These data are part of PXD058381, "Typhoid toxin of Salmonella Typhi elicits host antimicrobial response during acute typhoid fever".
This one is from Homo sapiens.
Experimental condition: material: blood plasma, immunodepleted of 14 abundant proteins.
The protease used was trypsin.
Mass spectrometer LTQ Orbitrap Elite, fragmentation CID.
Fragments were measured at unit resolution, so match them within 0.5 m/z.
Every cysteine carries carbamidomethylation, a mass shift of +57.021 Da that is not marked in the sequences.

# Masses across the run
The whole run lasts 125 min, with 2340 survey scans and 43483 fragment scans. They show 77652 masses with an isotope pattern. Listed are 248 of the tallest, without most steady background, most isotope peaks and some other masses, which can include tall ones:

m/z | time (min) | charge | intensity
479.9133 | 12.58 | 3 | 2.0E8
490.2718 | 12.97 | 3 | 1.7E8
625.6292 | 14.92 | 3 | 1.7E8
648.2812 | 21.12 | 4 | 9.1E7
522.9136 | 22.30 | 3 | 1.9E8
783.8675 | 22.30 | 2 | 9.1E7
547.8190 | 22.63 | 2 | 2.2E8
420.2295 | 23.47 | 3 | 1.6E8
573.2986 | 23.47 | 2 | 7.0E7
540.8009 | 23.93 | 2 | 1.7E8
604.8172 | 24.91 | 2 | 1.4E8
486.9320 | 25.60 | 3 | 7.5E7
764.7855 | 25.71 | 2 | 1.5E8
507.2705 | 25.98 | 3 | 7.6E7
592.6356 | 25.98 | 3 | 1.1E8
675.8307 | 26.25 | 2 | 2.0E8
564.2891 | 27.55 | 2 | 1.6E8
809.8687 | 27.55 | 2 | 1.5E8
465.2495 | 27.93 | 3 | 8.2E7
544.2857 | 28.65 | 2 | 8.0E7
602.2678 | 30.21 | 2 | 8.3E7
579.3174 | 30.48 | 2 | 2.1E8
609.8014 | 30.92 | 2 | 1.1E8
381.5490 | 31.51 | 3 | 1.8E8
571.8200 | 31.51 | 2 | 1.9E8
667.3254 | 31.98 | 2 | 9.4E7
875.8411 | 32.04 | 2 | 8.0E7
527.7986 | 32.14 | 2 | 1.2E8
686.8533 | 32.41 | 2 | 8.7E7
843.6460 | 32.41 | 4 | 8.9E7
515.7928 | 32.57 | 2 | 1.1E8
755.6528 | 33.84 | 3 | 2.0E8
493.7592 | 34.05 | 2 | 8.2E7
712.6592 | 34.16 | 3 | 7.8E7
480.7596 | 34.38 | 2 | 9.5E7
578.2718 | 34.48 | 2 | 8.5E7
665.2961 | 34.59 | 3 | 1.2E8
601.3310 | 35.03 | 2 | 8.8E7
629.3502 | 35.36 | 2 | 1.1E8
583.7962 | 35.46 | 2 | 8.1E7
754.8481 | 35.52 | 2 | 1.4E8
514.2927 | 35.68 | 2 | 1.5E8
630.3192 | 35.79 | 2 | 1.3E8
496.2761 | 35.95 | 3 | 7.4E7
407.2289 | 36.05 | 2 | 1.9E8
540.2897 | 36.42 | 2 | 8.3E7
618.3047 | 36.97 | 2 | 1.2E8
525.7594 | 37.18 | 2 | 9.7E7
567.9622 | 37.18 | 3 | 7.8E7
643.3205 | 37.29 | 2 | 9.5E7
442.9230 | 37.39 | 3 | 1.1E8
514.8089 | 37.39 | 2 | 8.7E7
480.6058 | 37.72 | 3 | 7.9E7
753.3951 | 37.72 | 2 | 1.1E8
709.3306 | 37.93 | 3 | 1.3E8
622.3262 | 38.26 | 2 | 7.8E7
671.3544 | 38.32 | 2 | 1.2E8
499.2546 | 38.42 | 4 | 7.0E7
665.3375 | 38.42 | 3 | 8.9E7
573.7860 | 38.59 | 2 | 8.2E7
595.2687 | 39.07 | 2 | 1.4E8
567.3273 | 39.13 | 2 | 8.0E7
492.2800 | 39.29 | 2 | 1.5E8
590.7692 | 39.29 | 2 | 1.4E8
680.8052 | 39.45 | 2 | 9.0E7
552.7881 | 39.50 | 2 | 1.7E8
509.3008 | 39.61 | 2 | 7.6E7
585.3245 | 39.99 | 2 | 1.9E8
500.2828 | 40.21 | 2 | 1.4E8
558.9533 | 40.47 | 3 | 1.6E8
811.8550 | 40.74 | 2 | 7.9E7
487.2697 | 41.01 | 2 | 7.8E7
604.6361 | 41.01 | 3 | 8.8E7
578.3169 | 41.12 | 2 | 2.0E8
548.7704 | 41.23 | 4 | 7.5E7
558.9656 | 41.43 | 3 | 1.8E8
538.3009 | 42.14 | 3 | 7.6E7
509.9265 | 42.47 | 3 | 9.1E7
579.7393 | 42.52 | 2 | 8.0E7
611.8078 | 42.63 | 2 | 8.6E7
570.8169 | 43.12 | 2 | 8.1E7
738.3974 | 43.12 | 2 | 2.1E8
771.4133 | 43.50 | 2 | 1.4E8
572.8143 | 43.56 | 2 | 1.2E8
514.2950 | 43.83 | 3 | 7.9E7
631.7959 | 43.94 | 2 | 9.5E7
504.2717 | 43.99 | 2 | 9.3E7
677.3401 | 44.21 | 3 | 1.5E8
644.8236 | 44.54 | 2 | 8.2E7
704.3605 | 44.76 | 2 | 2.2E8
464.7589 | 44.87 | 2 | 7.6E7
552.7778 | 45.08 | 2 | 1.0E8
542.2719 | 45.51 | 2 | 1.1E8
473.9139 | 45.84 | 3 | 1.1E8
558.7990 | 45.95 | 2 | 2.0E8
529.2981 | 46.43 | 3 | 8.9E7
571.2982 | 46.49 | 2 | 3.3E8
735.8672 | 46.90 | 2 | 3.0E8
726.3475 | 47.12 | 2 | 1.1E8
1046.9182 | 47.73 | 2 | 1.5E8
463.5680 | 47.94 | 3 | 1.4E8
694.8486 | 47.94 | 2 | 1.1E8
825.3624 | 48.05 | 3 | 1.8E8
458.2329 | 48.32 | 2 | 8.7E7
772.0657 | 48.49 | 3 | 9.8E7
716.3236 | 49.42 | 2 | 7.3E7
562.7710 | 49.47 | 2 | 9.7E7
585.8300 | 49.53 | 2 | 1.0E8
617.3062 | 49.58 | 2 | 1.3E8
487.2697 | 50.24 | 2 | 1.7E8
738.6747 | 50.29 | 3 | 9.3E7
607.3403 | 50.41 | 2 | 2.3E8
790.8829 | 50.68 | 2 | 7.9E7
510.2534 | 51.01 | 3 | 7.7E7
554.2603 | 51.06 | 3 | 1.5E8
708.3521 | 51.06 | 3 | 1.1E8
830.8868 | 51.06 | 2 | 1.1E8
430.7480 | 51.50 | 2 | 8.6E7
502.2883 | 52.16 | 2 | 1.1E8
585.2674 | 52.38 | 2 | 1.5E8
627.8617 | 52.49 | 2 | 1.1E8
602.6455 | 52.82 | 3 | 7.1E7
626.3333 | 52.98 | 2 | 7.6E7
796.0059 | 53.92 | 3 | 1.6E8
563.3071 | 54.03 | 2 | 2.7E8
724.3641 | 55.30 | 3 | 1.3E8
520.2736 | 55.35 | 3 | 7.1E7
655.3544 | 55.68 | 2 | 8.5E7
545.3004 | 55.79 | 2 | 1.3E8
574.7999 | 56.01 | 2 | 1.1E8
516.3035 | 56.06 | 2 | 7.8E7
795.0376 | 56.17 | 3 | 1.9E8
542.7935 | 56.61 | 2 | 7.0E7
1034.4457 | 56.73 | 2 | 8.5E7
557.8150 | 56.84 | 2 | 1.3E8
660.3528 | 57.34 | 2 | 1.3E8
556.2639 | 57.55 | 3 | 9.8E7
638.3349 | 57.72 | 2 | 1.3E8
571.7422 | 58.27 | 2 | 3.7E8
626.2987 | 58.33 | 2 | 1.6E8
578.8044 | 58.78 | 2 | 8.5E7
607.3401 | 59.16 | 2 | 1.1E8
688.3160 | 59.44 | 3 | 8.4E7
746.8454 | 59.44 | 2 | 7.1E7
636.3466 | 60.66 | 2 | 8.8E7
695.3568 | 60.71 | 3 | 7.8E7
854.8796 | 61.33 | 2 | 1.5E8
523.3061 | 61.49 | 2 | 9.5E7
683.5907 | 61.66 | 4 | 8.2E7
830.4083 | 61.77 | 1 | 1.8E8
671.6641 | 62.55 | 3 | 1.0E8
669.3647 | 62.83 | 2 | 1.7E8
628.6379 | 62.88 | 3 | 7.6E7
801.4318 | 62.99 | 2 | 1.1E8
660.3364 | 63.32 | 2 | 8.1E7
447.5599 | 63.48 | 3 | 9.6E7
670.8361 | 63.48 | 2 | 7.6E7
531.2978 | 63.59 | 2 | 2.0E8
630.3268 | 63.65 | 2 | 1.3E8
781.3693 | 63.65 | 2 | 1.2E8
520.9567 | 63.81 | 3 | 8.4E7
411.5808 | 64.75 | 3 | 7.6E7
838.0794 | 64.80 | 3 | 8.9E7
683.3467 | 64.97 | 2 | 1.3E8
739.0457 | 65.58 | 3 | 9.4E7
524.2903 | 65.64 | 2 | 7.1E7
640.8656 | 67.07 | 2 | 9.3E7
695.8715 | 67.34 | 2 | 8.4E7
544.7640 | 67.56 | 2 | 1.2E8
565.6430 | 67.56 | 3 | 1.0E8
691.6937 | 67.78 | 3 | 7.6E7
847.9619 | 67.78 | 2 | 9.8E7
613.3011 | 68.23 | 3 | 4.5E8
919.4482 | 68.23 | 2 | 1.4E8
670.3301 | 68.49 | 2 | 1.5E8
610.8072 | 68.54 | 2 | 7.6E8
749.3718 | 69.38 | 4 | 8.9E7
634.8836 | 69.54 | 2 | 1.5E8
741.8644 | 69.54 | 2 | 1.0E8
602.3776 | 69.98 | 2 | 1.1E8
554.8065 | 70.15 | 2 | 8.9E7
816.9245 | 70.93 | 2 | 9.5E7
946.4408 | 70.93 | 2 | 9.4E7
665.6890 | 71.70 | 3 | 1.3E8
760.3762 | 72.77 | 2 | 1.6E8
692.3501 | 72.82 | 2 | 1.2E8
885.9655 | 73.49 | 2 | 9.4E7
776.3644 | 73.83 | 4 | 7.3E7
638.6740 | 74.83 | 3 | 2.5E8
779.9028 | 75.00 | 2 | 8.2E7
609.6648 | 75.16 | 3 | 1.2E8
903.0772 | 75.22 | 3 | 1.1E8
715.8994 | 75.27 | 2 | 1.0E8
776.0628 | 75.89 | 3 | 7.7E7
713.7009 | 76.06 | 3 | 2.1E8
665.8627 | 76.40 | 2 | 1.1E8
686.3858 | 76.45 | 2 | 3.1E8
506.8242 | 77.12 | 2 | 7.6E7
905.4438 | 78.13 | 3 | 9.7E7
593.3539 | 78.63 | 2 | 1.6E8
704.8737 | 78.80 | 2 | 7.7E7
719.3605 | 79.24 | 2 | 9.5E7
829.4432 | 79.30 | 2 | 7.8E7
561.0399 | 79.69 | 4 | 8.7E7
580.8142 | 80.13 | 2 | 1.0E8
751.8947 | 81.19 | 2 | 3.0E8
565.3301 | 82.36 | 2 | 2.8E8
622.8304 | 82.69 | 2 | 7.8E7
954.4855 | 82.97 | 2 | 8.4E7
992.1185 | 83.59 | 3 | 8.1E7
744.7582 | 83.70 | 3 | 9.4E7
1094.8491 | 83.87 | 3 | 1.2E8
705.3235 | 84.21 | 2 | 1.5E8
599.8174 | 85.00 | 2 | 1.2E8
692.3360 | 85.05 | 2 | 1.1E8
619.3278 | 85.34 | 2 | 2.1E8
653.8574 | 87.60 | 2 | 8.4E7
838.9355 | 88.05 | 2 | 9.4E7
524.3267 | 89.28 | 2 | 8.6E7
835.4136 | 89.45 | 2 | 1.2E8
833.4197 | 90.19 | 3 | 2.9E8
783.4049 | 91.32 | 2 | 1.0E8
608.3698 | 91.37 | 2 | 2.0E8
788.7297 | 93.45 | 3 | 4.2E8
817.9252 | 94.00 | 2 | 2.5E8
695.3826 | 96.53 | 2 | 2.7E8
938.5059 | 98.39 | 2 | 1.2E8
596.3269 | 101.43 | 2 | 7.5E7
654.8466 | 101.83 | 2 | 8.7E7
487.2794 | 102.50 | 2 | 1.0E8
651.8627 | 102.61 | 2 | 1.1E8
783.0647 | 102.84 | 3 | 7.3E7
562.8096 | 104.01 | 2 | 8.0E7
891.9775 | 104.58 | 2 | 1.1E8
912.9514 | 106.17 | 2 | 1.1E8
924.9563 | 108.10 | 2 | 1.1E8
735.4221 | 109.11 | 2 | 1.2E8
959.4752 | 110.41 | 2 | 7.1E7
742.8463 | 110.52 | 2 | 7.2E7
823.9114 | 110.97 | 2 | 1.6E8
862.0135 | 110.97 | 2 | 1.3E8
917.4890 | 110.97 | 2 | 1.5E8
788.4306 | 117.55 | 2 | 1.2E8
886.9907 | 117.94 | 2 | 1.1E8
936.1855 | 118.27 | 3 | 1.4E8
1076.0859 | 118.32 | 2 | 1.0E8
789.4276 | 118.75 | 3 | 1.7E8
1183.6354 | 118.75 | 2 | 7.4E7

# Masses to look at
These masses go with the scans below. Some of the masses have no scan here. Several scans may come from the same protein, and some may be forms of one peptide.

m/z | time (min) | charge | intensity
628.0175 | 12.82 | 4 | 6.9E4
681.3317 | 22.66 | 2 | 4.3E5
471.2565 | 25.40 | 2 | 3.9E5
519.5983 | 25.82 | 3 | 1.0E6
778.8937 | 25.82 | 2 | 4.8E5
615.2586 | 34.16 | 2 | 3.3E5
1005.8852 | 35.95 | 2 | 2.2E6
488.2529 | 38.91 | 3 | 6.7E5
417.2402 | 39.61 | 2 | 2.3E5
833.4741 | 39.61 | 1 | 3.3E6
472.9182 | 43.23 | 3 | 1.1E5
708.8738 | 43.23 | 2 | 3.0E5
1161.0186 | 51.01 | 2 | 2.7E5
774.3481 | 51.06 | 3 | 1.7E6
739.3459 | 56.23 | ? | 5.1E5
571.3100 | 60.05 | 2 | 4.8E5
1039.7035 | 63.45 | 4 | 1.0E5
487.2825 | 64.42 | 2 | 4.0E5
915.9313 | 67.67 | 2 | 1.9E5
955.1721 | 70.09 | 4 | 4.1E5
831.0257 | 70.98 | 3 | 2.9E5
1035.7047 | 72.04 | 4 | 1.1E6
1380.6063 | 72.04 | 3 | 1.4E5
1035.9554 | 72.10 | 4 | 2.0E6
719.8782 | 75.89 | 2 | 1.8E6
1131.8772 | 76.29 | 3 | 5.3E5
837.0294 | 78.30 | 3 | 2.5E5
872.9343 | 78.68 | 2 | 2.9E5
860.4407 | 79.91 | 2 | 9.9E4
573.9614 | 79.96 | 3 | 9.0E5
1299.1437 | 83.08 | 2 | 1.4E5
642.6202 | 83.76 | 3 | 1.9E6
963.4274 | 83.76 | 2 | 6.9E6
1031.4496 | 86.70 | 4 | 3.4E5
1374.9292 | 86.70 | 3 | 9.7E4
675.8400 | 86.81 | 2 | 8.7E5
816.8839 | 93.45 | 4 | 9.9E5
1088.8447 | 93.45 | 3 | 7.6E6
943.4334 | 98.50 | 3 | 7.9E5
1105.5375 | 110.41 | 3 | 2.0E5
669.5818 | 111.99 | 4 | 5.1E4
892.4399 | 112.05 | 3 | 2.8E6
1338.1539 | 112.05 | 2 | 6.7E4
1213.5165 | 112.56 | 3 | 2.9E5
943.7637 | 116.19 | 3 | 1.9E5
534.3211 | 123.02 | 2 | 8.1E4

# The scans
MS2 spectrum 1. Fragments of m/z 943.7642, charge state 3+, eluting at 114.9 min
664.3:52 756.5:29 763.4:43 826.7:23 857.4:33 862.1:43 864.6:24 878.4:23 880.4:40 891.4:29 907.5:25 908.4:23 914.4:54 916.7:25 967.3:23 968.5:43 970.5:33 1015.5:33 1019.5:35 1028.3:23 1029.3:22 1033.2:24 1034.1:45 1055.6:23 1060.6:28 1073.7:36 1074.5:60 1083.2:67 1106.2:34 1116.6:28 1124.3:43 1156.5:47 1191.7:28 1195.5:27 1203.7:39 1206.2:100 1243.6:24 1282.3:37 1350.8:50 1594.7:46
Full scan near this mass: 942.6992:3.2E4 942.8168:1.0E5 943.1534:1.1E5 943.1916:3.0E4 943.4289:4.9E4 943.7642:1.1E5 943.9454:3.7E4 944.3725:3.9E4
Putative peptide: REDFDVEAADSAGNCLDSLVFVAGDR with an M+1 precursor
Confidence: 35%
Also possible: none of these, probability 65%
Peaks accounted for: 664.3 y6 | 763.4 y7 | 891.4 b7 | 1015.5 b9-H2O | 1033.2 b19^2+ or b9 | 1060.6 y10-H2O | 1083.2 b20^2+ | 1156.5 b21^2+ | 1191.7 y11 | 1206.2 b22^2+

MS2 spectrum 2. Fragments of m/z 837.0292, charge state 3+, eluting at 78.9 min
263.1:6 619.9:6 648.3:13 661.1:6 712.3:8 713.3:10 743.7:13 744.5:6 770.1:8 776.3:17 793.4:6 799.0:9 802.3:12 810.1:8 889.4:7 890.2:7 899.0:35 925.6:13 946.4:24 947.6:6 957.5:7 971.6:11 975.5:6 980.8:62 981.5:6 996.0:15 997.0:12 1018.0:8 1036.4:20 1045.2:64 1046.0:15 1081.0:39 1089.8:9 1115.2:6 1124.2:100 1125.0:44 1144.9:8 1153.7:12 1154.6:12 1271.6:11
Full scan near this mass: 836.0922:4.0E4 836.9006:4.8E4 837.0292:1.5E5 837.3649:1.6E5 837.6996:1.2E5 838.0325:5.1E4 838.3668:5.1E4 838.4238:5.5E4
Putative peptide: DFSAEYEEDGKYEGLQEWEGK
Confidence: 99%
Peaks accounted for: 263.1 b2 | 619.9 y10^2+ | 648.3 y5 | 712.3 y12^2+ | 713.3 b6 | 770.1 y13^2+ | 776.3 y6 | 799.0 y20^3+ | 889.4 y7 | 890.2 y15-H2O^2+ | 899.0 y15^2+ | 946.4 y8 | 947.6 y8 isotope | 971.6 y16-H2O^2+ or b8 | 980.8 y16^2+ | 996.0 b17^2+ | 1036.4 y17-H2O^2+ or y17-NH3^2+ | 1045.2 y17^2+ | 1081.0 y18^2+ | 1115.2 y19-H2O^2+ | 1124.2 y19^2+ | 1153.7 b19^2+ | 1271.6 b11

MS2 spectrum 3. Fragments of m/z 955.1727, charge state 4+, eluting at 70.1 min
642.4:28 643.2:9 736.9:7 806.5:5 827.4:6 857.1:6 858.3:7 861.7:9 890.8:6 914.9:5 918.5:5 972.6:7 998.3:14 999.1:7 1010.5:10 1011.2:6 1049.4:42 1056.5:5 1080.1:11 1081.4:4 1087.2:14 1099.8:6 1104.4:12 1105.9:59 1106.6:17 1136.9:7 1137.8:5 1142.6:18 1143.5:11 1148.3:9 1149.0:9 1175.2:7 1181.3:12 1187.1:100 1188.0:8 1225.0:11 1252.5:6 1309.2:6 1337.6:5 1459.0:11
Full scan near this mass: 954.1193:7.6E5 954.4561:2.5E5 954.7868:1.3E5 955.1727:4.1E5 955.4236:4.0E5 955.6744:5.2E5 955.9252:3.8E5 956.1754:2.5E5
Putative peptide: FLDQGLDDNYCRNPDGSERPWCYTTDPQIER
Confidence: 90%
Peaks accounted for: 642.4 y5 | 643.2 y5 isotope | 806.5 b13^2+ | 858.3 y7 | 861.7 y13^2+ | 998.3 y16^2+ | 1010.5 y24^3+ | 1049.4 b18^2+ | 1104.4 y18^2+ or y9-H2O | 1105.9 y27^3+ | 1148.3 y28^3+ | 1181.3 b10

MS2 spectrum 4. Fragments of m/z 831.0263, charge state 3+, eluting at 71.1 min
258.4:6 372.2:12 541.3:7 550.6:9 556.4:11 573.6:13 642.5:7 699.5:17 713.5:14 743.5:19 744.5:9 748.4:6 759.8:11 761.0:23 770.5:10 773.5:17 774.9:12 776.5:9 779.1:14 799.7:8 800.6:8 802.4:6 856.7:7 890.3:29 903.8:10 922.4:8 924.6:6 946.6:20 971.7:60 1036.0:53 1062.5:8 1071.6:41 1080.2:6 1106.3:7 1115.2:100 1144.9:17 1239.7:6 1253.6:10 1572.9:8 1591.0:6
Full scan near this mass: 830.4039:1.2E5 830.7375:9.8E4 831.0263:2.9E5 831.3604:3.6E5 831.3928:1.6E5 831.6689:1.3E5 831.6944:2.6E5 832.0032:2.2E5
Putative peptide: DFSAEYEED[Dehydrated]GKYEGLQEWEGK
Confidence: 45%
Also possible: DFSAEYE[Dehydrated]EDGKYEGLQEWEGK, probability 20%; DFSAEYEE[Dehydrated]DGKYEGLQEWEGK, probability 20%; DFSAEYEEDGKYE[Dehydrated]GLQEWEGK, probability 5%
Fragments explained for the first candidate: 713.5 b6 | 761.0 y13^2+ | 773.5 b13^2+ | 776.5 y6 | 890.3 y15^2+ | 922.4 b16^2+ | 946.6 y8 | 971.7 y16^2+ | 1036.0 y17^2+ | 1071.6 y18^2+ | 1080.2 b18^2+ | 1106.3 y19-H2O^2+ | 1115.2 y19^2+ | 1144.9 b19^2+ | 1253.6 b11

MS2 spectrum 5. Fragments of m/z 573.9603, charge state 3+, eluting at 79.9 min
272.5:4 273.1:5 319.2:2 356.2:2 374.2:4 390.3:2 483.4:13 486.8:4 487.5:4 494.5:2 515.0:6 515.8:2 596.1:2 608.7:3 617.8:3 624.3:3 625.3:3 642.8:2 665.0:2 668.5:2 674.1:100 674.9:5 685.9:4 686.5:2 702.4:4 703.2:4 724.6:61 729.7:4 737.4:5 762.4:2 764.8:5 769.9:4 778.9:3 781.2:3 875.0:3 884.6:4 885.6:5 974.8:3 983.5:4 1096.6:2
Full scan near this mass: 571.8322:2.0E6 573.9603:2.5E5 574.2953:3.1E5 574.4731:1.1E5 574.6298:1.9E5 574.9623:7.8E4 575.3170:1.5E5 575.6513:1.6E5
Putative peptide: [Formyl]-MLTPEHVFIHPGWK
Confidence: 85%
Also possible: none of these, probability 15%
Peaks accounted for: 273.1 b2 | 356.2 b3-H2O | 374.2 b3 | 390.3 y3 | 483.4 b8-H2O^2+ or y12^3+ | 624.3 y5 | 625.3 y10^2+ | 674.1 y11^2+ | 724.6 y12^2+ | 781.2 y13^2+ | 884.6 y7 | 1096.6 b9

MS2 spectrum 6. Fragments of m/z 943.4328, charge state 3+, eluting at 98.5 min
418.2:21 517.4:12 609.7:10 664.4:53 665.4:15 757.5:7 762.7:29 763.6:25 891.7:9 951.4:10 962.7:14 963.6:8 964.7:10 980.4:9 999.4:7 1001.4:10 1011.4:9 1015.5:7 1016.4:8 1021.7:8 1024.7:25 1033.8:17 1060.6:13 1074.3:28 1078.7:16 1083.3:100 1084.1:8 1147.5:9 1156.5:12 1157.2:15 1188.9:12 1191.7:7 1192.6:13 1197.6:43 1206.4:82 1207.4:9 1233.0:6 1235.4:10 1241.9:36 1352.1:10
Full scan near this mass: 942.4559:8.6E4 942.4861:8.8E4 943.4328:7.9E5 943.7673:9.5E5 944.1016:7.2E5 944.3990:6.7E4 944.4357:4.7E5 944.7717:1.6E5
Putative peptide: REDFDVEAADSAGNCLDSLVFVAGDR
Confidence: 99%
Peaks accounted for: 418.2 y4 | 517.4 y5 | 664.4 y6 | 665.4 y6 isotope | 891.7 b7 | 962.7 b8 | 1015.5 b9-H2O | 1024.7 b19-H2O^2+ | 1033.8 b19^2+ or b9 | 1060.6 y10-H2O | 1074.3 b20-H2O^2+ | 1078.7 y10 | 1083.3 b20^2+ | 1156.5 b21^2+ | 1191.7 y11 | 1206.4 b22^2+ | 1241.9 b23^2+

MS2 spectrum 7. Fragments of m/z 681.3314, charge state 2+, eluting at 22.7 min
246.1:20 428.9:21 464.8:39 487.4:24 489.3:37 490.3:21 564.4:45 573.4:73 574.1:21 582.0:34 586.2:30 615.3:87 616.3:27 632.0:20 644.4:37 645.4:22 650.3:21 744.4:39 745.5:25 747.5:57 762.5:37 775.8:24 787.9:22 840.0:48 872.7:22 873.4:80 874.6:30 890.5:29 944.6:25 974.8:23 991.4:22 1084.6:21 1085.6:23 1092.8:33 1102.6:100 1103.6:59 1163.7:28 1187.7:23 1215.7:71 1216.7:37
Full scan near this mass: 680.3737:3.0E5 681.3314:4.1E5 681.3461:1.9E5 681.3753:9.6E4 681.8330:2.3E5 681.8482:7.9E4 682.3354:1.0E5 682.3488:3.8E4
Putative peptide: unassigned

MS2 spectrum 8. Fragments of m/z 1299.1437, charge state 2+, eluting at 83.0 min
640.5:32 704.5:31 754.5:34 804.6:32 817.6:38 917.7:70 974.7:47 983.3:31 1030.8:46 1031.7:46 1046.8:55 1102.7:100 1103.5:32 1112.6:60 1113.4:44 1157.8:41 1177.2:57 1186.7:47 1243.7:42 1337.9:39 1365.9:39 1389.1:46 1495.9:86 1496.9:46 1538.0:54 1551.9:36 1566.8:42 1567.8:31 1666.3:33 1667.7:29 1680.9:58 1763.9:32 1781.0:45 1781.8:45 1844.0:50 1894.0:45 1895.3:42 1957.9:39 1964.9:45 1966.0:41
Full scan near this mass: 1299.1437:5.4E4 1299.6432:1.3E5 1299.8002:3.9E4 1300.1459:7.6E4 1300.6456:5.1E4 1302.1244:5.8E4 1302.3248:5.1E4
Putative peptide: IIFHENYNAGTYQNDIALIEMK
Confidence: 99%
Peaks accounted for: 640.5 b5 | 704.5 y6 | 754.5 b6 | 817.6 y7 | 917.7 b7 | 983.3 b17^2+ | 1046.8 y9 | 1102.7 b9 | 1103.5 b9 isotope | 1112.6 y19^2+ | 1337.9 y11 | 1495.9 y13 | 1496.9 y13 isotope | 1551.9 b13 | 1566.8 y14 | 1567.8 y14 isotope | 1680.9 y15 | 1781.0 b15 | 1781.8 b15 isotope | 1844.0 y16 | 1894.0 b16 | 1957.9 y17 | 1964.9 b17 | 1966.0 b17 isotope

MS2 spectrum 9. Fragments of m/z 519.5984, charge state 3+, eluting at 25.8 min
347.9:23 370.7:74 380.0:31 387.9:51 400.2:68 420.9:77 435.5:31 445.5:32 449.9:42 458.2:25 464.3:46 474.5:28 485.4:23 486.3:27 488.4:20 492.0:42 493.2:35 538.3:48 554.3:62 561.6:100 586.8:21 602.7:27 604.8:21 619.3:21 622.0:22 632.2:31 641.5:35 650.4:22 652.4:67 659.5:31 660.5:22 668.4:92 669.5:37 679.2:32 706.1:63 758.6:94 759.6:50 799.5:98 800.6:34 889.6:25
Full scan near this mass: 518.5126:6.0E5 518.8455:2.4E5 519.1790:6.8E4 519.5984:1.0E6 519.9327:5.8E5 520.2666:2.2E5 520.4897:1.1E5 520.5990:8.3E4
Putative peptide: KLQSTTVMNPYM[Oxidation]K
Confidence: 95%
Peaks accounted for: 380.0 b7^2+ | 400.2 y6^2+ | 445.5 b8^2+ | 449.9 y7^2+ | 554.3 y4 | 650.4 y5-H2O | 659.5 b6 | 668.4 y5 | 669.5 y5 isotope | 706.1 b12^2+ | 758.6 b7 | 759.6 b7 isotope | 799.5 y6 | 800.6 y6 isotope | 889.6 b8

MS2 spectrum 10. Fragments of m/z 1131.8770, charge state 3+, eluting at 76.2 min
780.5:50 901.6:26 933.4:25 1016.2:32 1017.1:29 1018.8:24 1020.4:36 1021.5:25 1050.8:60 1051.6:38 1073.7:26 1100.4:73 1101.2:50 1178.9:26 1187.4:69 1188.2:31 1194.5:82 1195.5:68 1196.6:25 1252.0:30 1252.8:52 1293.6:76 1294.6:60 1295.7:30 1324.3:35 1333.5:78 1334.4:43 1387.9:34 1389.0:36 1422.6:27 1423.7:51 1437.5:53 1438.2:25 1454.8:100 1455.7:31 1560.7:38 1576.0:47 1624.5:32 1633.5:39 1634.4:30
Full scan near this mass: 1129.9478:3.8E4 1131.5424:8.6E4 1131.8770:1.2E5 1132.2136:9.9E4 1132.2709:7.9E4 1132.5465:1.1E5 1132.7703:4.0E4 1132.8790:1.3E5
Putative peptide: KDIEN[Deamidated]QYETQITQIEHEVSSSGQEVQSSAK
Confidence: 20%
Also possible: KDIENQYETQ[Deamidated]ITQIEHEVSSSGQEVQSSAK, probability 20%; KDIENQYETQITQ[Deamidated]IEHEVSSSGQEVQSSAK, probability 15%; KDIENQYETQITQIEHEVSSSGQEVQSSAK with an M+1 precursor, probability 15%; none of these, probability 30%
Fragments explained for the first candidate: 780.5 y15^2+ | 901.6 y17^2+ | 933.4 y9 | 1016.2 y19^2+ | 1020.4 y10 | 1050.8 b17^2+ or y28^3+ | 1100.4 b18^2+ | 1187.4 y22^2+ or b20^2+ | 1194.5 y12 | 1195.5 y12 isotope | 1252.0 y23^2+ | 1293.6 y13 | 1294.6 y13 isotope | 1333.5 y24^2+ | 1422.6 y14 | 1437.5 b25^2+ | 1454.8 y26^2+ | 1576.0 y28^2+ | 1624.5 b29^2+ | 1633.5 y29^2+

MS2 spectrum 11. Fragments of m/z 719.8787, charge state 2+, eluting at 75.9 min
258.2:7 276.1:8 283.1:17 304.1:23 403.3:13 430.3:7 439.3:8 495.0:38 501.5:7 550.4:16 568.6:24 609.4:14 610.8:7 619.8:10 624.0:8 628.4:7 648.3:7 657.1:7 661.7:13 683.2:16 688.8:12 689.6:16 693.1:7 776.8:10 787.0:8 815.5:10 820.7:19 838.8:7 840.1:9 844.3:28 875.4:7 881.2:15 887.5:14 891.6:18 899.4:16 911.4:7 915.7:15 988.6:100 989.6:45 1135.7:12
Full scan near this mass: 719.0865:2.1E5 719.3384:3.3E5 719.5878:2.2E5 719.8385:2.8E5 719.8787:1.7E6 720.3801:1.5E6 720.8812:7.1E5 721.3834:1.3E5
Putative peptide: [Formyl]-FQFPGKPGIYTR
Confidence: 85%
Also possible: none of these, probability 15%
Peaks accounted for: 258.2 y2-H2O | 276.1 a2 or y2 | 304.1 b2 | 439.3 y3 | 495.0 y9^2+ | 568.6 y10^2+ | 609.4 y5 | 887.5 b8 | 891.6 y8 | 988.6 y9 | 989.6 y9 isotope | 1135.7 y10

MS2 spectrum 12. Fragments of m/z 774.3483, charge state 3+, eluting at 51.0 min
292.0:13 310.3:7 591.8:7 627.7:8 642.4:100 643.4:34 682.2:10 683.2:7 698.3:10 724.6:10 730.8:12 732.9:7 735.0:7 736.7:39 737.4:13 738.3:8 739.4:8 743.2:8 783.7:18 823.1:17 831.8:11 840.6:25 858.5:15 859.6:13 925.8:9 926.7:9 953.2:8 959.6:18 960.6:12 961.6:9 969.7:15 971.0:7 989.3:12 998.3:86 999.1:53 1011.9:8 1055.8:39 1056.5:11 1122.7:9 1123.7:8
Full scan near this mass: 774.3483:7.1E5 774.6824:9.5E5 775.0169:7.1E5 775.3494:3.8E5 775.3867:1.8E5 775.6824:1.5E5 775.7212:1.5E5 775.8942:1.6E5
Relative to scan 3, this peptide measures about 1496.64 Da lighter. Shared peaks include that scan's y5, y7 and y16^2+.
Putative peptide: NPDGSERPWCYTTDPQIER
Confidence: 99%
Peaks accounted for: 310.3 b3-NH3 | 642.4 y5 | 643.4 y5 isotope | 682.2 b11^2+ | 735.0 y11^2+ | 736.7 y18^3+ | 783.7 y12^2+ | 840.6 b14^2+ | 858.5 y7 | 953.2 b16^2+ | 959.6 y8 | 960.6 y8 isotope | 969.7 y15^2+ | 998.3 y16^2+ | 1055.8 y17^2+ | 1122.7 y9

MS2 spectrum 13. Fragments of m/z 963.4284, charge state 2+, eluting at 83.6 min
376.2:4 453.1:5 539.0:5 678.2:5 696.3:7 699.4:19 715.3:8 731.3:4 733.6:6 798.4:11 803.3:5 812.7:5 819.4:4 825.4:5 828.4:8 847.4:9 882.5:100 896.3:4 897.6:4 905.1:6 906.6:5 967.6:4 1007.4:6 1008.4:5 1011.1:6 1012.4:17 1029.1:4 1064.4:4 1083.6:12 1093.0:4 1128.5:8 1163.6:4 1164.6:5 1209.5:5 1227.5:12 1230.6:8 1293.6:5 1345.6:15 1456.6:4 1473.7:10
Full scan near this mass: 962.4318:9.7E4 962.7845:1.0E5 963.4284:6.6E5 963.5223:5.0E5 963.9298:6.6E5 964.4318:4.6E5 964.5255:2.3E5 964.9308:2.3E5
Putative peptide: TMGYQDFADVVCYTQK
Confidence: 99%
Peaks accounted for: 376.2 y3 | 453.1 b4 | 678.2 b6-H2O | 696.3 b6 | 699.4 y5 | 798.4 y6 | 825.4 b7-H2O | 847.4 y14^2+ | 896.3 b8-H2O | 897.6 y7 | 1012.4 y8 or b9-NH3 | 1083.6 y9 | 1128.5 b10 | 1209.5 b11-H2O | 1227.5 b11 | 1230.6 y10 | 1345.6 y11 | 1456.6 y12-NH3 | 1473.7 y12

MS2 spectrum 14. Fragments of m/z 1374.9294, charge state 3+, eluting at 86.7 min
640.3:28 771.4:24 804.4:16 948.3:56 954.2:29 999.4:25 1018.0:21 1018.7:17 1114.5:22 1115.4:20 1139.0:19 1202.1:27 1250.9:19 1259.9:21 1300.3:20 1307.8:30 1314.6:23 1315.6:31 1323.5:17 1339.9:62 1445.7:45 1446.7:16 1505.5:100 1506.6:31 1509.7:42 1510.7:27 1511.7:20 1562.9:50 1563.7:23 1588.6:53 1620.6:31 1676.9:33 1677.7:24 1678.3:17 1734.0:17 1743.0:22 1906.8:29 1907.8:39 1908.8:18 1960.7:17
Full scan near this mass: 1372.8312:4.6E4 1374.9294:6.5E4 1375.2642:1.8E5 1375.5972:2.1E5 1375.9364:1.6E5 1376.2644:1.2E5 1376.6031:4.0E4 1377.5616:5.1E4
Putative peptide: [Gln->pyro-Glu]-QLYDHMIDDSMICAGNLQKPGQDTCQGDSGGPLTCEK
Confidence: 90%
Peaks accounted for: 640.3 b5 | 771.4 b6 | 804.4 y7 | 948.3 y9 | 954.2 y18^2+ | 999.4 b8 | 1018.0 y19^2+ | 1114.5 b9 | 1115.4 b9 isotope | 1139.0 y21^2+ | 1259.9 y24^2+ | 1300.3 y35^3+ | 1307.8 b23^2+ | 1314.6 b11-H2O | 1315.6 b11-NH3 | 1339.9 y25^2+ | 1445.7 b12 | 1446.7 b12 isotope | 1505.5 y28^2+ | 1509.7 y14 | 1510.7 y14 isotope | 1562.9 y29^2+ | 1588.6 b28^2+ or b13-NH3 | 1620.6 y30^2+ | 1676.9 y31^2+ | 1906.8 y18 | 1907.8 y18 isotope

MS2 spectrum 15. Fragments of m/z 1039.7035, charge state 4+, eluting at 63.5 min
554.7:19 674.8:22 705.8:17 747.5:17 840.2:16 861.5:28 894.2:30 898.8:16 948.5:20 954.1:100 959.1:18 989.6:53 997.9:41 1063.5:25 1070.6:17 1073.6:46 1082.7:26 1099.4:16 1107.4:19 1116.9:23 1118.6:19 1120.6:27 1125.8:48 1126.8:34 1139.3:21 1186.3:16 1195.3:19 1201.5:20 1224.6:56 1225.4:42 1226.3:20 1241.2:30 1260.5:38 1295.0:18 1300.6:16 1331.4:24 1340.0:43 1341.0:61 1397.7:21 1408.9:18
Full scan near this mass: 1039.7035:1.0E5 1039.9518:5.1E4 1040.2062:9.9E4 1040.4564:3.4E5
Putative peptide: QLYDHMIDDSM[Oxidation]ICAGNLQKPGQDTCQGDSGGPLTCEK
Confidence: 50%
Also possible: QLYDHM[Oxidation]IDDSMICAGNLQKPGQDTCQGDSGGPLTCEK, probability 40%
Fragments explained for the first candidate: 747.5 y6 | 840.2 y24^3+ | 861.5 y8 | 948.5 y9 | 954.1 y18^2+ | 997.9 b17^2+ | 1063.5 y10 | 1070.6 b28^3+ | 1099.4 b29^3+ | 1120.6 y11 | 1125.8 b19^2+ | 1201.5 b10-NH3 or b33-H2O^3+ | 1241.2 b34^3+ | 1340.0 y25^2+

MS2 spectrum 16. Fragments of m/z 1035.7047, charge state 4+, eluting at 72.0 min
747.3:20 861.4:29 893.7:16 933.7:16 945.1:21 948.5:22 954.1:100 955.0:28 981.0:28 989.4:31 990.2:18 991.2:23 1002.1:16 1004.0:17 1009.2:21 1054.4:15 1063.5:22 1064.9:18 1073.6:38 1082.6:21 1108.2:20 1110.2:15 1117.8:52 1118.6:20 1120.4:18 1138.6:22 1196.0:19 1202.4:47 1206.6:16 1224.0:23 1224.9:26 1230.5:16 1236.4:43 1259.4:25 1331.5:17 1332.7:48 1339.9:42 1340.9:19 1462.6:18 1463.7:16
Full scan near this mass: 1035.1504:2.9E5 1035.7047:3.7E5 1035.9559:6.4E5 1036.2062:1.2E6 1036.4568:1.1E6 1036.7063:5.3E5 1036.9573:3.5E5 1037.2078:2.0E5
Relative to scan 14, this peptide measures about 17.02 Da heavier. Recurring here: scan 14's y9, y18^2+, y21^2+ and y25^2+. Moved by the same mass: that scan's b12 to 1462.6.
Putative peptide: QLYDHMIDDSMICAGNLQKPGQDTCQGDSGGPLTCEK
Confidence: 90%
Peaks accounted for: 747.3 y6 | 861.4 y8 | 893.7 y25^3+ | 948.5 y9 | 954.1 y18^2+ | 989.4 b17^2+ | 1004.0 y28^3+ | 1063.5 y10 | 1064.9 b28^3+ | 1117.8 b19^2+ | 1120.4 y11 | 1138.6 y21^2+ | 1224.0 y23^2+ | 1230.5 y12-H2O | 1331.5 b11-H2O | 1339.9 y25^2+ | 1462.6 b12 | 1463.7 b12 isotope

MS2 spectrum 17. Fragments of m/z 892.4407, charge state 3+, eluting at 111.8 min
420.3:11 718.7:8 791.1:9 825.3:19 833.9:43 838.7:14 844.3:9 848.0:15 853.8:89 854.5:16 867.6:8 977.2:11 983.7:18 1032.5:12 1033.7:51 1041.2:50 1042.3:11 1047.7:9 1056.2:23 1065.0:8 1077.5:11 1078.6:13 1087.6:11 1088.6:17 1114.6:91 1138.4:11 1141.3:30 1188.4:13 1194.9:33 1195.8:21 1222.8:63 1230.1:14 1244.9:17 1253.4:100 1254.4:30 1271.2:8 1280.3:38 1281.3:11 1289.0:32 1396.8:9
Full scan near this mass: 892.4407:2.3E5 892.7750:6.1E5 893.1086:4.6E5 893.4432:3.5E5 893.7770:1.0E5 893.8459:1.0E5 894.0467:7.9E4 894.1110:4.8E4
Putative peptide: VANYFDWISYHVGRPFISQYNV
Confidence: 99%
Peaks accounted for: 420.3 a4 | 718.7 b18^3+ | 833.9 y14^2+ | 977.2 b16^2+ | 983.7 y16^2+ | 1033.7 b17^2+ | 1041.2 y17^2+ | 1077.5 b18^2+ | 1078.6 b9-H2O | 1114.6 y18^2+ | 1141.3 b19^2+ | 1222.8 b20^2+ | 1253.4 y20^2+ | 1289.0 y21^2+ | 1396.8 b11

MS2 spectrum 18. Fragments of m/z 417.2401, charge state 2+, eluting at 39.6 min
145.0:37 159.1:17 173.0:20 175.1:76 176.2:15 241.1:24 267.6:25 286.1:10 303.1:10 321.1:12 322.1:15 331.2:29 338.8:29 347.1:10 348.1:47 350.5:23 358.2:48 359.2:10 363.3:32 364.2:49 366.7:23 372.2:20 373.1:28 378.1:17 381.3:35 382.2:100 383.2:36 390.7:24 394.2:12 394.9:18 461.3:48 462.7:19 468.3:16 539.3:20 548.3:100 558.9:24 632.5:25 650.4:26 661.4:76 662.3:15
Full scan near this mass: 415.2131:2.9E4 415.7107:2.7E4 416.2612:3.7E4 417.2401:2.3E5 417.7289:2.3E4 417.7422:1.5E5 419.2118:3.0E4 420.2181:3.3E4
Putative peptide: TALSLSNK
Confidence: 99%
Peaks accounted for: 145.0 a2 | 173.0 b2 | 286.1 b3 | 331.2 y3-NH3 or y6^2+ | 348.1 y3 | 366.7 y7^2+ | 373.1 b4 | 461.3 y4 | 468.3 b5-H2O | 548.3 y5 | 661.4 y6 | 662.3 y6 isotope

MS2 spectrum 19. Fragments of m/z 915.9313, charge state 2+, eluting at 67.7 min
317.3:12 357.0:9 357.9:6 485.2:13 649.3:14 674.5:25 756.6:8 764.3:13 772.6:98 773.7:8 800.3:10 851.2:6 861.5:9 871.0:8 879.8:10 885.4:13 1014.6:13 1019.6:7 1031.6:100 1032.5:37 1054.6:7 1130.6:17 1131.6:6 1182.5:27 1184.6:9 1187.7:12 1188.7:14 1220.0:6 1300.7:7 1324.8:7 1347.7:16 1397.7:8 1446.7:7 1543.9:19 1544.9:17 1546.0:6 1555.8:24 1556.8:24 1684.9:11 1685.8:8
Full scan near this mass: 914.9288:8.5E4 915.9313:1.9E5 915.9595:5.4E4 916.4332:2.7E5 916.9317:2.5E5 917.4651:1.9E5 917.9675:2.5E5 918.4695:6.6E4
Putative peptide: [Formyl]-CVPVCGVPREPFEEK
Confidence: 85%
Also possible: none of these, probability 15%
Peaks accounted for: 649.3 y5 | 674.5 y11^2+ | 772.6 y13^2+ | 800.3 b7 | 1014.6 y8-NH3 | 1031.6 y8 | 1032.5 y8 isotope | 1130.6 y9 | 1131.6 y9 isotope | 1182.5 b10 | 1187.7 y10 | 1347.7 y11 | 1446.7 y12 | 1543.9 y13 | 1544.9 y13 isotope | 1555.8 b13 | 1556.8 b13 isotope | 1684.9 b14 | 1685.8 b14 isotope

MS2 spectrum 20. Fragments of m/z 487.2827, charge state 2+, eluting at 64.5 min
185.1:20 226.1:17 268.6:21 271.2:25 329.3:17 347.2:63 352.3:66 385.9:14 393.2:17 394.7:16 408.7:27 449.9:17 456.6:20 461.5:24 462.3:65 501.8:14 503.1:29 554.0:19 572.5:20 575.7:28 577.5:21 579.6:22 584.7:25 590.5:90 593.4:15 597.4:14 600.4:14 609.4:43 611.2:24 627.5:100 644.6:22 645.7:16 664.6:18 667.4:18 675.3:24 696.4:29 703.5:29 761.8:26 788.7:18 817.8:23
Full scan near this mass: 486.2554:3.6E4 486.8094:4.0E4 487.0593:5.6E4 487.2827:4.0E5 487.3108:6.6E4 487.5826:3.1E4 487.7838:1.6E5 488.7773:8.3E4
Putative peptide: [Formyl]-ELLKDLSK
Confidence: 90%
Peaks accounted for: 271.2 b2 | 329.3 y3-H2O | 347.2 y3 | 352.3 y6^2+ | 462.3 y4 | 590.5 y5 | 609.4 b5-H2O | 627.5 b5 | 703.5 y6

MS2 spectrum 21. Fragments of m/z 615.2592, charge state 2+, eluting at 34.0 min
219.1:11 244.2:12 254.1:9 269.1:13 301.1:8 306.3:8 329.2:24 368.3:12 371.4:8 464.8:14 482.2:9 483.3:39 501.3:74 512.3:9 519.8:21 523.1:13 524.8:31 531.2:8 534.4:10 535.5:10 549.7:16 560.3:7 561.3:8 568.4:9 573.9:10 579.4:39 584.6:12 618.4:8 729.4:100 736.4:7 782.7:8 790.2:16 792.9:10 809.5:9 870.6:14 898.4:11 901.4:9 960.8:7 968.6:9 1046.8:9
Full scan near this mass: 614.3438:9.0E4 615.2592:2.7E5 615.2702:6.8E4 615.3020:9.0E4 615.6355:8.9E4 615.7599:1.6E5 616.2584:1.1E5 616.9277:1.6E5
Putative peptide: [Formyl]-YHGDPMPCPK
Confidence: 90%
Peaks accounted for: 244.2 y2 | 301.1 a2 | 329.2 b2 | 368.3 b3-H2O | 483.3 y4-H2O or b4-H2O | 501.3 y4 | 519.8 y9^2+ | 729.4 y6 | 901.4 y8

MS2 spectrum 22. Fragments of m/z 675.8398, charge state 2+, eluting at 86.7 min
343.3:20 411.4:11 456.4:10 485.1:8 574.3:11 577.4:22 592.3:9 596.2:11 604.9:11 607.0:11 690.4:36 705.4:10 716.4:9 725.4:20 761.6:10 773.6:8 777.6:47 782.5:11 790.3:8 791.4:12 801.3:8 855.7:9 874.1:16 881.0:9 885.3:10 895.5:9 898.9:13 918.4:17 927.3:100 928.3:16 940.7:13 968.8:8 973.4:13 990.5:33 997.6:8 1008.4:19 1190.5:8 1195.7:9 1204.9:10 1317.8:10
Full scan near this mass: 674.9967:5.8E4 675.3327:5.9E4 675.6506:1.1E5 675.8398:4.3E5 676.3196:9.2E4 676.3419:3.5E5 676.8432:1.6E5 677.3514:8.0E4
Putative peptide: [Formyl]-NPNGYSFSIPVK
Confidence: 90%
Peaks accounted for: 343.3 y3 | 411.4 b4 | 456.4 y4 | 574.3 b5 | 604.9 y11^2+ | 690.4 y6 | 777.6 y7 | 790.3 b7-H2O | 791.4 b7-NH3 | 895.5 b8 | 940.7 y8 | 990.5 b9-H2O | 997.6 y9 | 1008.4 b9

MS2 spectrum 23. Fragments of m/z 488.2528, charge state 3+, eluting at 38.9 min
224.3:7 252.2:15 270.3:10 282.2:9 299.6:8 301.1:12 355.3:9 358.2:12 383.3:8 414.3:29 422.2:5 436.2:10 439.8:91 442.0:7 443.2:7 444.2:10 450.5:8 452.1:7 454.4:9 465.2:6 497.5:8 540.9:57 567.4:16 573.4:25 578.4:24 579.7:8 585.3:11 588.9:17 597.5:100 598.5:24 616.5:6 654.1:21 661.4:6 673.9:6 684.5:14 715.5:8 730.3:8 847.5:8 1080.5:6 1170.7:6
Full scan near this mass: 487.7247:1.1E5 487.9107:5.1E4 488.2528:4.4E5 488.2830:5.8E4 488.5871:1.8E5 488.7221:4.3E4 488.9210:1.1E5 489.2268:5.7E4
Putative peptide: [Formyl]-KIISDYHQQFR
Confidence: 80%
Also possible: K[Formyl]IISDYHQQFR, probability 10%
Fragments explained for the first candidate: 252.2 b2-H2O | 270.3 b2 | 355.3 a3 or y8-H2O^3+ | 358.2 y5^2+ | 383.3 b3 | 439.8 y6^2+ | 443.2 b7^2+ | 497.5 y7^2+ | 540.9 y8^2+ | 567.4 b5-H2O | 578.4 y4 | 585.3 b5 | 597.5 y9^2+ | 654.1 y10^2+ | 715.5 y5 | 1080.5 y8

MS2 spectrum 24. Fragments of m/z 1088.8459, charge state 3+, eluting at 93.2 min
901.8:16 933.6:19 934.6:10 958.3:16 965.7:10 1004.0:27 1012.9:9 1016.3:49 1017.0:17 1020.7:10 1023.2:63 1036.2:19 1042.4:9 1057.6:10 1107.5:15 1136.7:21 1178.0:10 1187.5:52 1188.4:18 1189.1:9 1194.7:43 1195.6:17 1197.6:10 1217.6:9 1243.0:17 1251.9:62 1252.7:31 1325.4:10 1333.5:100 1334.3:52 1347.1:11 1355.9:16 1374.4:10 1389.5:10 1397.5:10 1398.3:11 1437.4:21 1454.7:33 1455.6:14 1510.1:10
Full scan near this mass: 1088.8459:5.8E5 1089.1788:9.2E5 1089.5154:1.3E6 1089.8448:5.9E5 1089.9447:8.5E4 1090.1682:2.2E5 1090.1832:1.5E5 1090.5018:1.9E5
Putative peptide: DIENQYETQITQIEHEVSSSGQEVQSSAK
Confidence: 99%
Peaks accounted for: 901.8 y17^2+ | 933.6 y9 | 934.6 y9 isotope | 965.7 y18^2+ | 1016.3 y19^2+ | 1020.7 y10 | 1036.2 b17^2+ | 1107.5 y11 | 1136.7 y21^2+ | 1187.5 y22^2+ | 1194.7 y12 | 1195.6 y12 isotope | 1217.6 b10-NH3 | 1251.9 y23^2+ | 1333.5 y24^2+ | 1397.5 y25^2+ | 1437.4 b25^2+ | 1454.7 y26^2+

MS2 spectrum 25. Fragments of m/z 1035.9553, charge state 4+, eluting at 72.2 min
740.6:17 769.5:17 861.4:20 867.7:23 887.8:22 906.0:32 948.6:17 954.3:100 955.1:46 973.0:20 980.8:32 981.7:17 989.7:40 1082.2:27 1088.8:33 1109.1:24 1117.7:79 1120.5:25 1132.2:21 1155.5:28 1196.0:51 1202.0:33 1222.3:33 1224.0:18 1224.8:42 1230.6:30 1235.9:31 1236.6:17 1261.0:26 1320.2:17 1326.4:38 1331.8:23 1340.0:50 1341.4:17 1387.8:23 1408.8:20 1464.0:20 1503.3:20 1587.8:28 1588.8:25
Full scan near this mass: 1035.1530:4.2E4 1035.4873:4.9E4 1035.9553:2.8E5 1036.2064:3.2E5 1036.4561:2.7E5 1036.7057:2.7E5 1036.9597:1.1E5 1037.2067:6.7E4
Putative peptide: QLYDHMIDDSMICAGNLQKPGQDTCQGDSGGPLTCEK with an M+1 precursor
Confidence: 85%
Also possible: none of these, probability 15%
Peaks accounted for: 861.4 y8 | 948.6 y9 | 954.3 y18^2+ | 989.7 b17^2+ | 1082.2 y20^2+ | 1117.7 b19^2+ | 1120.5 y11 | 1132.2 b31^3+ | 1196.0 y22^2+ | 1202.0 b33^3+ | 1224.0 y23^2+ | 1230.6 y12-H2O | 1235.9 b34^3+ | 1340.0 y25^2+ | 1408.8 y13 | 1587.8 b28-H2O^2+

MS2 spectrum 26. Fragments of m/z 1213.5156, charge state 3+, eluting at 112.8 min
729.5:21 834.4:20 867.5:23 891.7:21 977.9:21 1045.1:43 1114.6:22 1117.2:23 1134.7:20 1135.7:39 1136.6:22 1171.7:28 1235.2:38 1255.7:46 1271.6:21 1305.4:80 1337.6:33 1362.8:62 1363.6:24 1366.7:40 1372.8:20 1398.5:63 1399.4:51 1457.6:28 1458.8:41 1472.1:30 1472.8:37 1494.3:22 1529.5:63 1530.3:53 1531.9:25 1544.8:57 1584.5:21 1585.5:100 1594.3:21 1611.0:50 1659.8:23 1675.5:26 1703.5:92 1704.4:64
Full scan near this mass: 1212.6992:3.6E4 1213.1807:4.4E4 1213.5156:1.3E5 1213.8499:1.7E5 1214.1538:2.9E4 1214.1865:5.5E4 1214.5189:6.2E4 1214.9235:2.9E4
Putative peptide: TMGYQDFADVVCYTQ[Deamidated]KADSPMDDFFQCVNGK
Confidence: 65%
Also possible: TMGYQDFADVVCYTQKADSPMDDFFQCVN[Deamidated]GK, probability 15%; none of these, probability 20%
Fragments explained for the first candidate: 729.5 y12^2+ | 834.4 y7-H2O | 1045.1 y18^2+ | 1114.6 y9 | 1117.2 y28^3+ | 1305.4 y22^2+ | 1362.8 y23^2+ | 1398.5 y24^2+ | 1457.6 y12 | 1458.8 b25-H2O^2+ | 1472.1 y25^2+ | 1529.5 y26^2+ | 1531.9 b26^2+ | 1544.8 y13 | 1659.8 y14 | 1675.5 y28^2+ | 1703.5 y29^2+

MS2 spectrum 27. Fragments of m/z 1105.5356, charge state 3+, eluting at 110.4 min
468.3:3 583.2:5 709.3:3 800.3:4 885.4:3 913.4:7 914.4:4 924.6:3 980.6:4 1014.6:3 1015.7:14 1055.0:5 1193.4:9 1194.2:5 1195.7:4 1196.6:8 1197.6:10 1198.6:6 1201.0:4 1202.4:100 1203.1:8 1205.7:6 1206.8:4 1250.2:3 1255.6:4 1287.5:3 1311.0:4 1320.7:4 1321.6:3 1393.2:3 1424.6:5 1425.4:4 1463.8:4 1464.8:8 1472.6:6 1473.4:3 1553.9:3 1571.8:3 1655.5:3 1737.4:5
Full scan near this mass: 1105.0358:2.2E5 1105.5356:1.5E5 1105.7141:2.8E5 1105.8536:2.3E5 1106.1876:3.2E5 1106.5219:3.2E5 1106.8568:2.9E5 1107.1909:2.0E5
Putative peptide: CQPVD[Dehydrated]CGIPESIENGKVEDPESTLFGSVIR
Confidence: 20%
Also possible: CQPVDCGIPE[Dehydrated]SIENGKVEDPESTLFGSVIR, probability 5%; none of these, probability 75%
Fragments explained for the first candidate: 468.3 b4-NH3 | 1193.4 y22-H2O^2+ or y22-NH3^2+ | 1197.6 a11 | 1202.4 y22^2+ | 1203.1 b22-H2O^2+ | 1205.7 y11 | 1206.8 y11 isotope | 1464.8 b27^2+

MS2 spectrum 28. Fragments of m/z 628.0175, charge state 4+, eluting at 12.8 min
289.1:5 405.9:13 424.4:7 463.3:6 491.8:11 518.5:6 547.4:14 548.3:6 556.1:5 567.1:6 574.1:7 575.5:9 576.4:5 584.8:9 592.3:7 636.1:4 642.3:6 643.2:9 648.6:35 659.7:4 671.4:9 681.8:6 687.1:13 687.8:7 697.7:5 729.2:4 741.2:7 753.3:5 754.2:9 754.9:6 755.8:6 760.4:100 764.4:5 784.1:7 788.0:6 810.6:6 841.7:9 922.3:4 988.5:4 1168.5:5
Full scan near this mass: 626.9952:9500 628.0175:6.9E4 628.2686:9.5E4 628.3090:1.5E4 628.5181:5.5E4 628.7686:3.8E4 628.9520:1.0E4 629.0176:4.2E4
Putative peptide: CAGYDTKQEDACQGDSGGPHVTR
Confidence: 99%
Peaks accounted for: 289.1 b3 | 405.9 y8^2+ | 491.8 y10^2+ | 567.1 b5 | 584.8 b10^2+ | 592.3 y5-NH3 | 636.1 y12^2+ | 648.6 y18^3+ | 671.4 y13^2+ | 687.1 y19^3+ | 754.2 y21-H2O^3+ | 760.4 y21^3+ | 764.4 b13^2+ | 810.6 y8 | 841.7 b15-H2O^2+ or b15-NH3^2+ | 922.3 b17^2+ | 1168.5 b10

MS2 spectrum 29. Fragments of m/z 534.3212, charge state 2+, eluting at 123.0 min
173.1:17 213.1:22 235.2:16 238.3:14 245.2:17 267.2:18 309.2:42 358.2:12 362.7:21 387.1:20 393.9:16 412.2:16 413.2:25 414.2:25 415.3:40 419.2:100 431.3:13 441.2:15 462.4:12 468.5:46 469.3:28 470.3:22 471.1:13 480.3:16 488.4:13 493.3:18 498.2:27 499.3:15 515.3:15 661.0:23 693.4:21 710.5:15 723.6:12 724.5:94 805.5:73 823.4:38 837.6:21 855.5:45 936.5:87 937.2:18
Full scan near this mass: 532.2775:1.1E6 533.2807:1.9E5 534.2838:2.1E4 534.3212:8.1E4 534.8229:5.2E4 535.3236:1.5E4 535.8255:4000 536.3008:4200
Putative peptide: [Formyl]-LAPGELTIIL
Confidence: 35%
Also possible: none of these, probability 65%
Peaks accounted for: 213.1 b2 | 245.2 y2 | 358.2 y3 | 441.2 y4-H2O | 710.5 b7 | 805.5 b8-H2O | 823.4 b8 | 855.5 y8 | 936.5 b9

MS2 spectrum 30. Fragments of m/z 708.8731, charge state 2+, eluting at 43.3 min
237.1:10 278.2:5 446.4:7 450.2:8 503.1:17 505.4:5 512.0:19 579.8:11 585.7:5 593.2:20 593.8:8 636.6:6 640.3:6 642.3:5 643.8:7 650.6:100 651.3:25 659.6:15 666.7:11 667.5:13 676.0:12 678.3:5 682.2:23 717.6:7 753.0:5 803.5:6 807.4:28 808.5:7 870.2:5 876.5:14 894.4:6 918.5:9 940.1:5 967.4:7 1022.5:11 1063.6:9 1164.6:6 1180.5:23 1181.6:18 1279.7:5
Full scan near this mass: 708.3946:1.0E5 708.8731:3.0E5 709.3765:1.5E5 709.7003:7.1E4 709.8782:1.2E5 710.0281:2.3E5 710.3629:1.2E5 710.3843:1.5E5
Putative peptide: HVGRPFISQYNV
Confidence: 99%
Peaks accounted for: 237.1 b2 | 450.2 b4 | 593.2 y5-NH3 | 640.3 y11^2+ | 650.6 b11^2+ | 807.4 b7 | 808.5 b7 isotope | 876.5 b8-H2O | 894.4 b8 | 967.4 y8 | 1022.5 b9 | 1180.5 y10 | 1181.6 y10 isotope | 1279.7 y11

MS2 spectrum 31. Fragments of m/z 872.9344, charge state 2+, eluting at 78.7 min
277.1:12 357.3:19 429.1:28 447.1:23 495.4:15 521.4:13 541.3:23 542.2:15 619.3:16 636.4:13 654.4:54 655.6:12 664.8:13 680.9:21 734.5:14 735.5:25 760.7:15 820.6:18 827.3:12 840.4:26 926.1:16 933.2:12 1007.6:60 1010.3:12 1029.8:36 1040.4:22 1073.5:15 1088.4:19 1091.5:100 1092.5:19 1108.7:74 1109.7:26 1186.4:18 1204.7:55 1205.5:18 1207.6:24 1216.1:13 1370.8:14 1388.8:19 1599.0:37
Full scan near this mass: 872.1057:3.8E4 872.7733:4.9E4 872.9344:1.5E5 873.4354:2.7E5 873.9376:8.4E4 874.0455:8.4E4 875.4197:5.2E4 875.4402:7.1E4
Putative peptide: [Formyl]-FTCTVTHTDLPSPLK
Confidence: 80%
Also possible: FT[Formyl]CTVTHTDLPSPLK, probability 5%; none of these, probability 15%
Fragments explained for the first candidate: 277.1 b2 | 357.3 y3 | 495.4 y9-H2O^2+ | 541.3 y5 | 619.3 b5-H2O | 636.4 y6-H2O | 654.4 y6 | 655.6 y6 isotope | 1007.6 y9 | 1073.5 b9-H2O | 1091.5 b9 | 1092.5 b9 isotope | 1108.7 y10 | 1109.7 y10 isotope | 1204.7 b10 | 1205.5 b10 isotope | 1207.6 y11 | 1370.8 b12-H2O | 1388.8 b12 | 1599.0 b14

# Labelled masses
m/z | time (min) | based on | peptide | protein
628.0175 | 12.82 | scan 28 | CAGYDTKQEDACQGDSGGPHVTR | F10
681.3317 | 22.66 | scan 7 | no label | -
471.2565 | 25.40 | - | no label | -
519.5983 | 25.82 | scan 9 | KLQSTTVMNPYM[Oxidation]K | APOB
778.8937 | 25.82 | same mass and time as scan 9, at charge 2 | KLQSTTVMNPYM[Oxidation]K | APOB
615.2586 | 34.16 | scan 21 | [Formyl]-YHGDPMPCPK | C1S
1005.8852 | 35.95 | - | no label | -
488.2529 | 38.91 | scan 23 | [Formyl]-KIISDYHQQFR (site uncertain) | APOB
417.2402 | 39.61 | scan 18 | TALSLSNK | APOB
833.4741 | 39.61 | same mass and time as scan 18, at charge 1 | TALSLSNK | APOB
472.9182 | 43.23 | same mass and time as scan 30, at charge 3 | HVGRPFISQYNV | CFI
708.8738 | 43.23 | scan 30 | HVGRPFISQYNV | CFI
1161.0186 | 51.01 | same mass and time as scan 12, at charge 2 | NPDGSERPWCYTTDPQIER | MST1 (or a close relative)
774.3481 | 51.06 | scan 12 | NPDGSERPWCYTTDPQIER | MST1 (or a close relative)
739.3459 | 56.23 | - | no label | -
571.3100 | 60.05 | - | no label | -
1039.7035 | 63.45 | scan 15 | QLYDHMIDDSM[Oxidation]ICAGNLQKPGQDTCQGDSGGPLTCEK (site uncertain) | HABP2
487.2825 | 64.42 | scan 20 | [Formyl]-ELLKDLSK | APOB
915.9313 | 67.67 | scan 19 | [Formyl]-CVPVCGVPREPFEEK | C1S
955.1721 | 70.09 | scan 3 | FLDQGLDDNYCRNPDGSERPWCYTTDPQIER | MST1 (or a close relative)
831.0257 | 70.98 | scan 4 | DFSAEYEED[Dehydrated]GKYEGLQEWEGK (site uncertain) | APOB
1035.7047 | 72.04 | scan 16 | QLYDHMIDDSMICAGNLQKPGQDTCQGDSGGPLTCEK | HABP2
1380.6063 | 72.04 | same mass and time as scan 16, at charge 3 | QLYDHMIDDSMICAGNLQKPGQDTCQGDSGGPLTCEK | HABP2
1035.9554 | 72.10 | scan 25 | QLYDHMIDDSMICAGNLQKPGQDTCQGDSGGPLTCEK with an M+1 precursor | HABP2
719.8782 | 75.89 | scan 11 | [Formyl]-FQFPGKPGIYTR | APOB
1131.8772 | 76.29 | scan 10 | KDIEN[Deamidated]QYETQITQIEHEVSSSGQEVQSSAK (only a guess) | KRT9 (or a close relative), a contaminant, if the peptide is right
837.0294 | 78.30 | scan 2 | DFSAEYEEDGKYEGLQEWEGK | APOB
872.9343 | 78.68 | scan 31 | [Formyl]-FTCTVTHTDLPSPLK (site uncertain) | IGHM (or a close relative)
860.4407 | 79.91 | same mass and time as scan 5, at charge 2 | [Formyl]-MLTPEHVFIHPGWK | C1S
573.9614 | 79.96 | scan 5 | [Formyl]-MLTPEHVFIHPGWK | C1S
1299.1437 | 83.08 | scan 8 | IIFHENYNAGTYQNDIALIEMK | CFI
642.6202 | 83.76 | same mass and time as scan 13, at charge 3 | TMGYQDFADVVCYTQK | CFI
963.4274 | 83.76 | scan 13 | TMGYQDFADVVCYTQK | CFI
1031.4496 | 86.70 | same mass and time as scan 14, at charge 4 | [Gln->pyro-Glu]-QLYDHMIDDSMICAGNLQKPGQDTCQGDSGGPLTCEK | HABP2
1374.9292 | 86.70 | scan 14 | [Gln->pyro-Glu]-QLYDHMIDDSMICAGNLQKPGQDTCQGDSGGPLTCEK | HABP2
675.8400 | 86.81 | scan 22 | [Formyl]-NPNGYSFSIPVK | APOB
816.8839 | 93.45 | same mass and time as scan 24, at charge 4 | DIENQYETQITQIEHEVSSSGQEVQSSAK | KRT9 (or a close relative), a contaminant
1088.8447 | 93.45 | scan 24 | DIENQYETQITQIEHEVSSSGQEVQSSAK | KRT9 (or a close relative), a contaminant
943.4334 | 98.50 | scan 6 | REDFDVEAADSAGNCLDSLVFVAGDR | C1S
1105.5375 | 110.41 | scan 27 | CQPVD[Dehydrated]CGIPESIENGKVEDPESTLFGSVIR (only a guess) | C1S, if the peptide is right
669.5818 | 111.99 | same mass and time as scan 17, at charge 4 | VANYFDWISYHVGRPFISQYNV | CFI
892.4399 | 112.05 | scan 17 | VANYFDWISYHVGRPFISQYNV | CFI
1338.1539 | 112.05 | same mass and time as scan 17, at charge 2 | VANYFDWISYHVGRPFISQYNV | CFI
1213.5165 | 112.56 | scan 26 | TMGYQDFADVVCYTQ[Deamidated]KADSPMDDFFQCVNGK (uncertain) | CFI, if the peptide is right
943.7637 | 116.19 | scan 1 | REDFDVEAADSAGNCLDSLVFVAGDR with an M+1 precursor (only a guess) | C1S, if the peptide is right
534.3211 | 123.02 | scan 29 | [Formyl]-LAPGELTIIL (only a guess) | APOB, if the peptide is right

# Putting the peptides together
- Scans 2, 4, 9, 11, 18, 20, 22 and 23: 7 peptides of Apolipoprotein B-100 (APOB, P04114). These scans cover residues 3397-3404, 3713-3724, 3953-3973, 4202-4213, 4271-4278, 4486-4496 and 4541-4553 of its 4563 residues. Scan 29 may belong here too.
- Scans 3 and 12: 2 peptides of Hepatocyte growth factor-like protein (MST1, P26927). These scans cover residues 230-260 of its 711 residues. Each could also come from a close relative.
- Scans 5, 6, 19 and 21: 4 peptides of Complement C1s subcomponent (C1S, P09871). These scans cover residues 220-245, 287-296, 421-435 and 502-515 of its 688 residues. Scans 1 and 27 may belong here too.
- Scans 8, 13, 17 and 30: 4 peptides of Complement factor I (CFI, P05156). These scans cover residues 203-218, 415-436 and 562-583 of its 583 residues. Scan 26 may belong here too.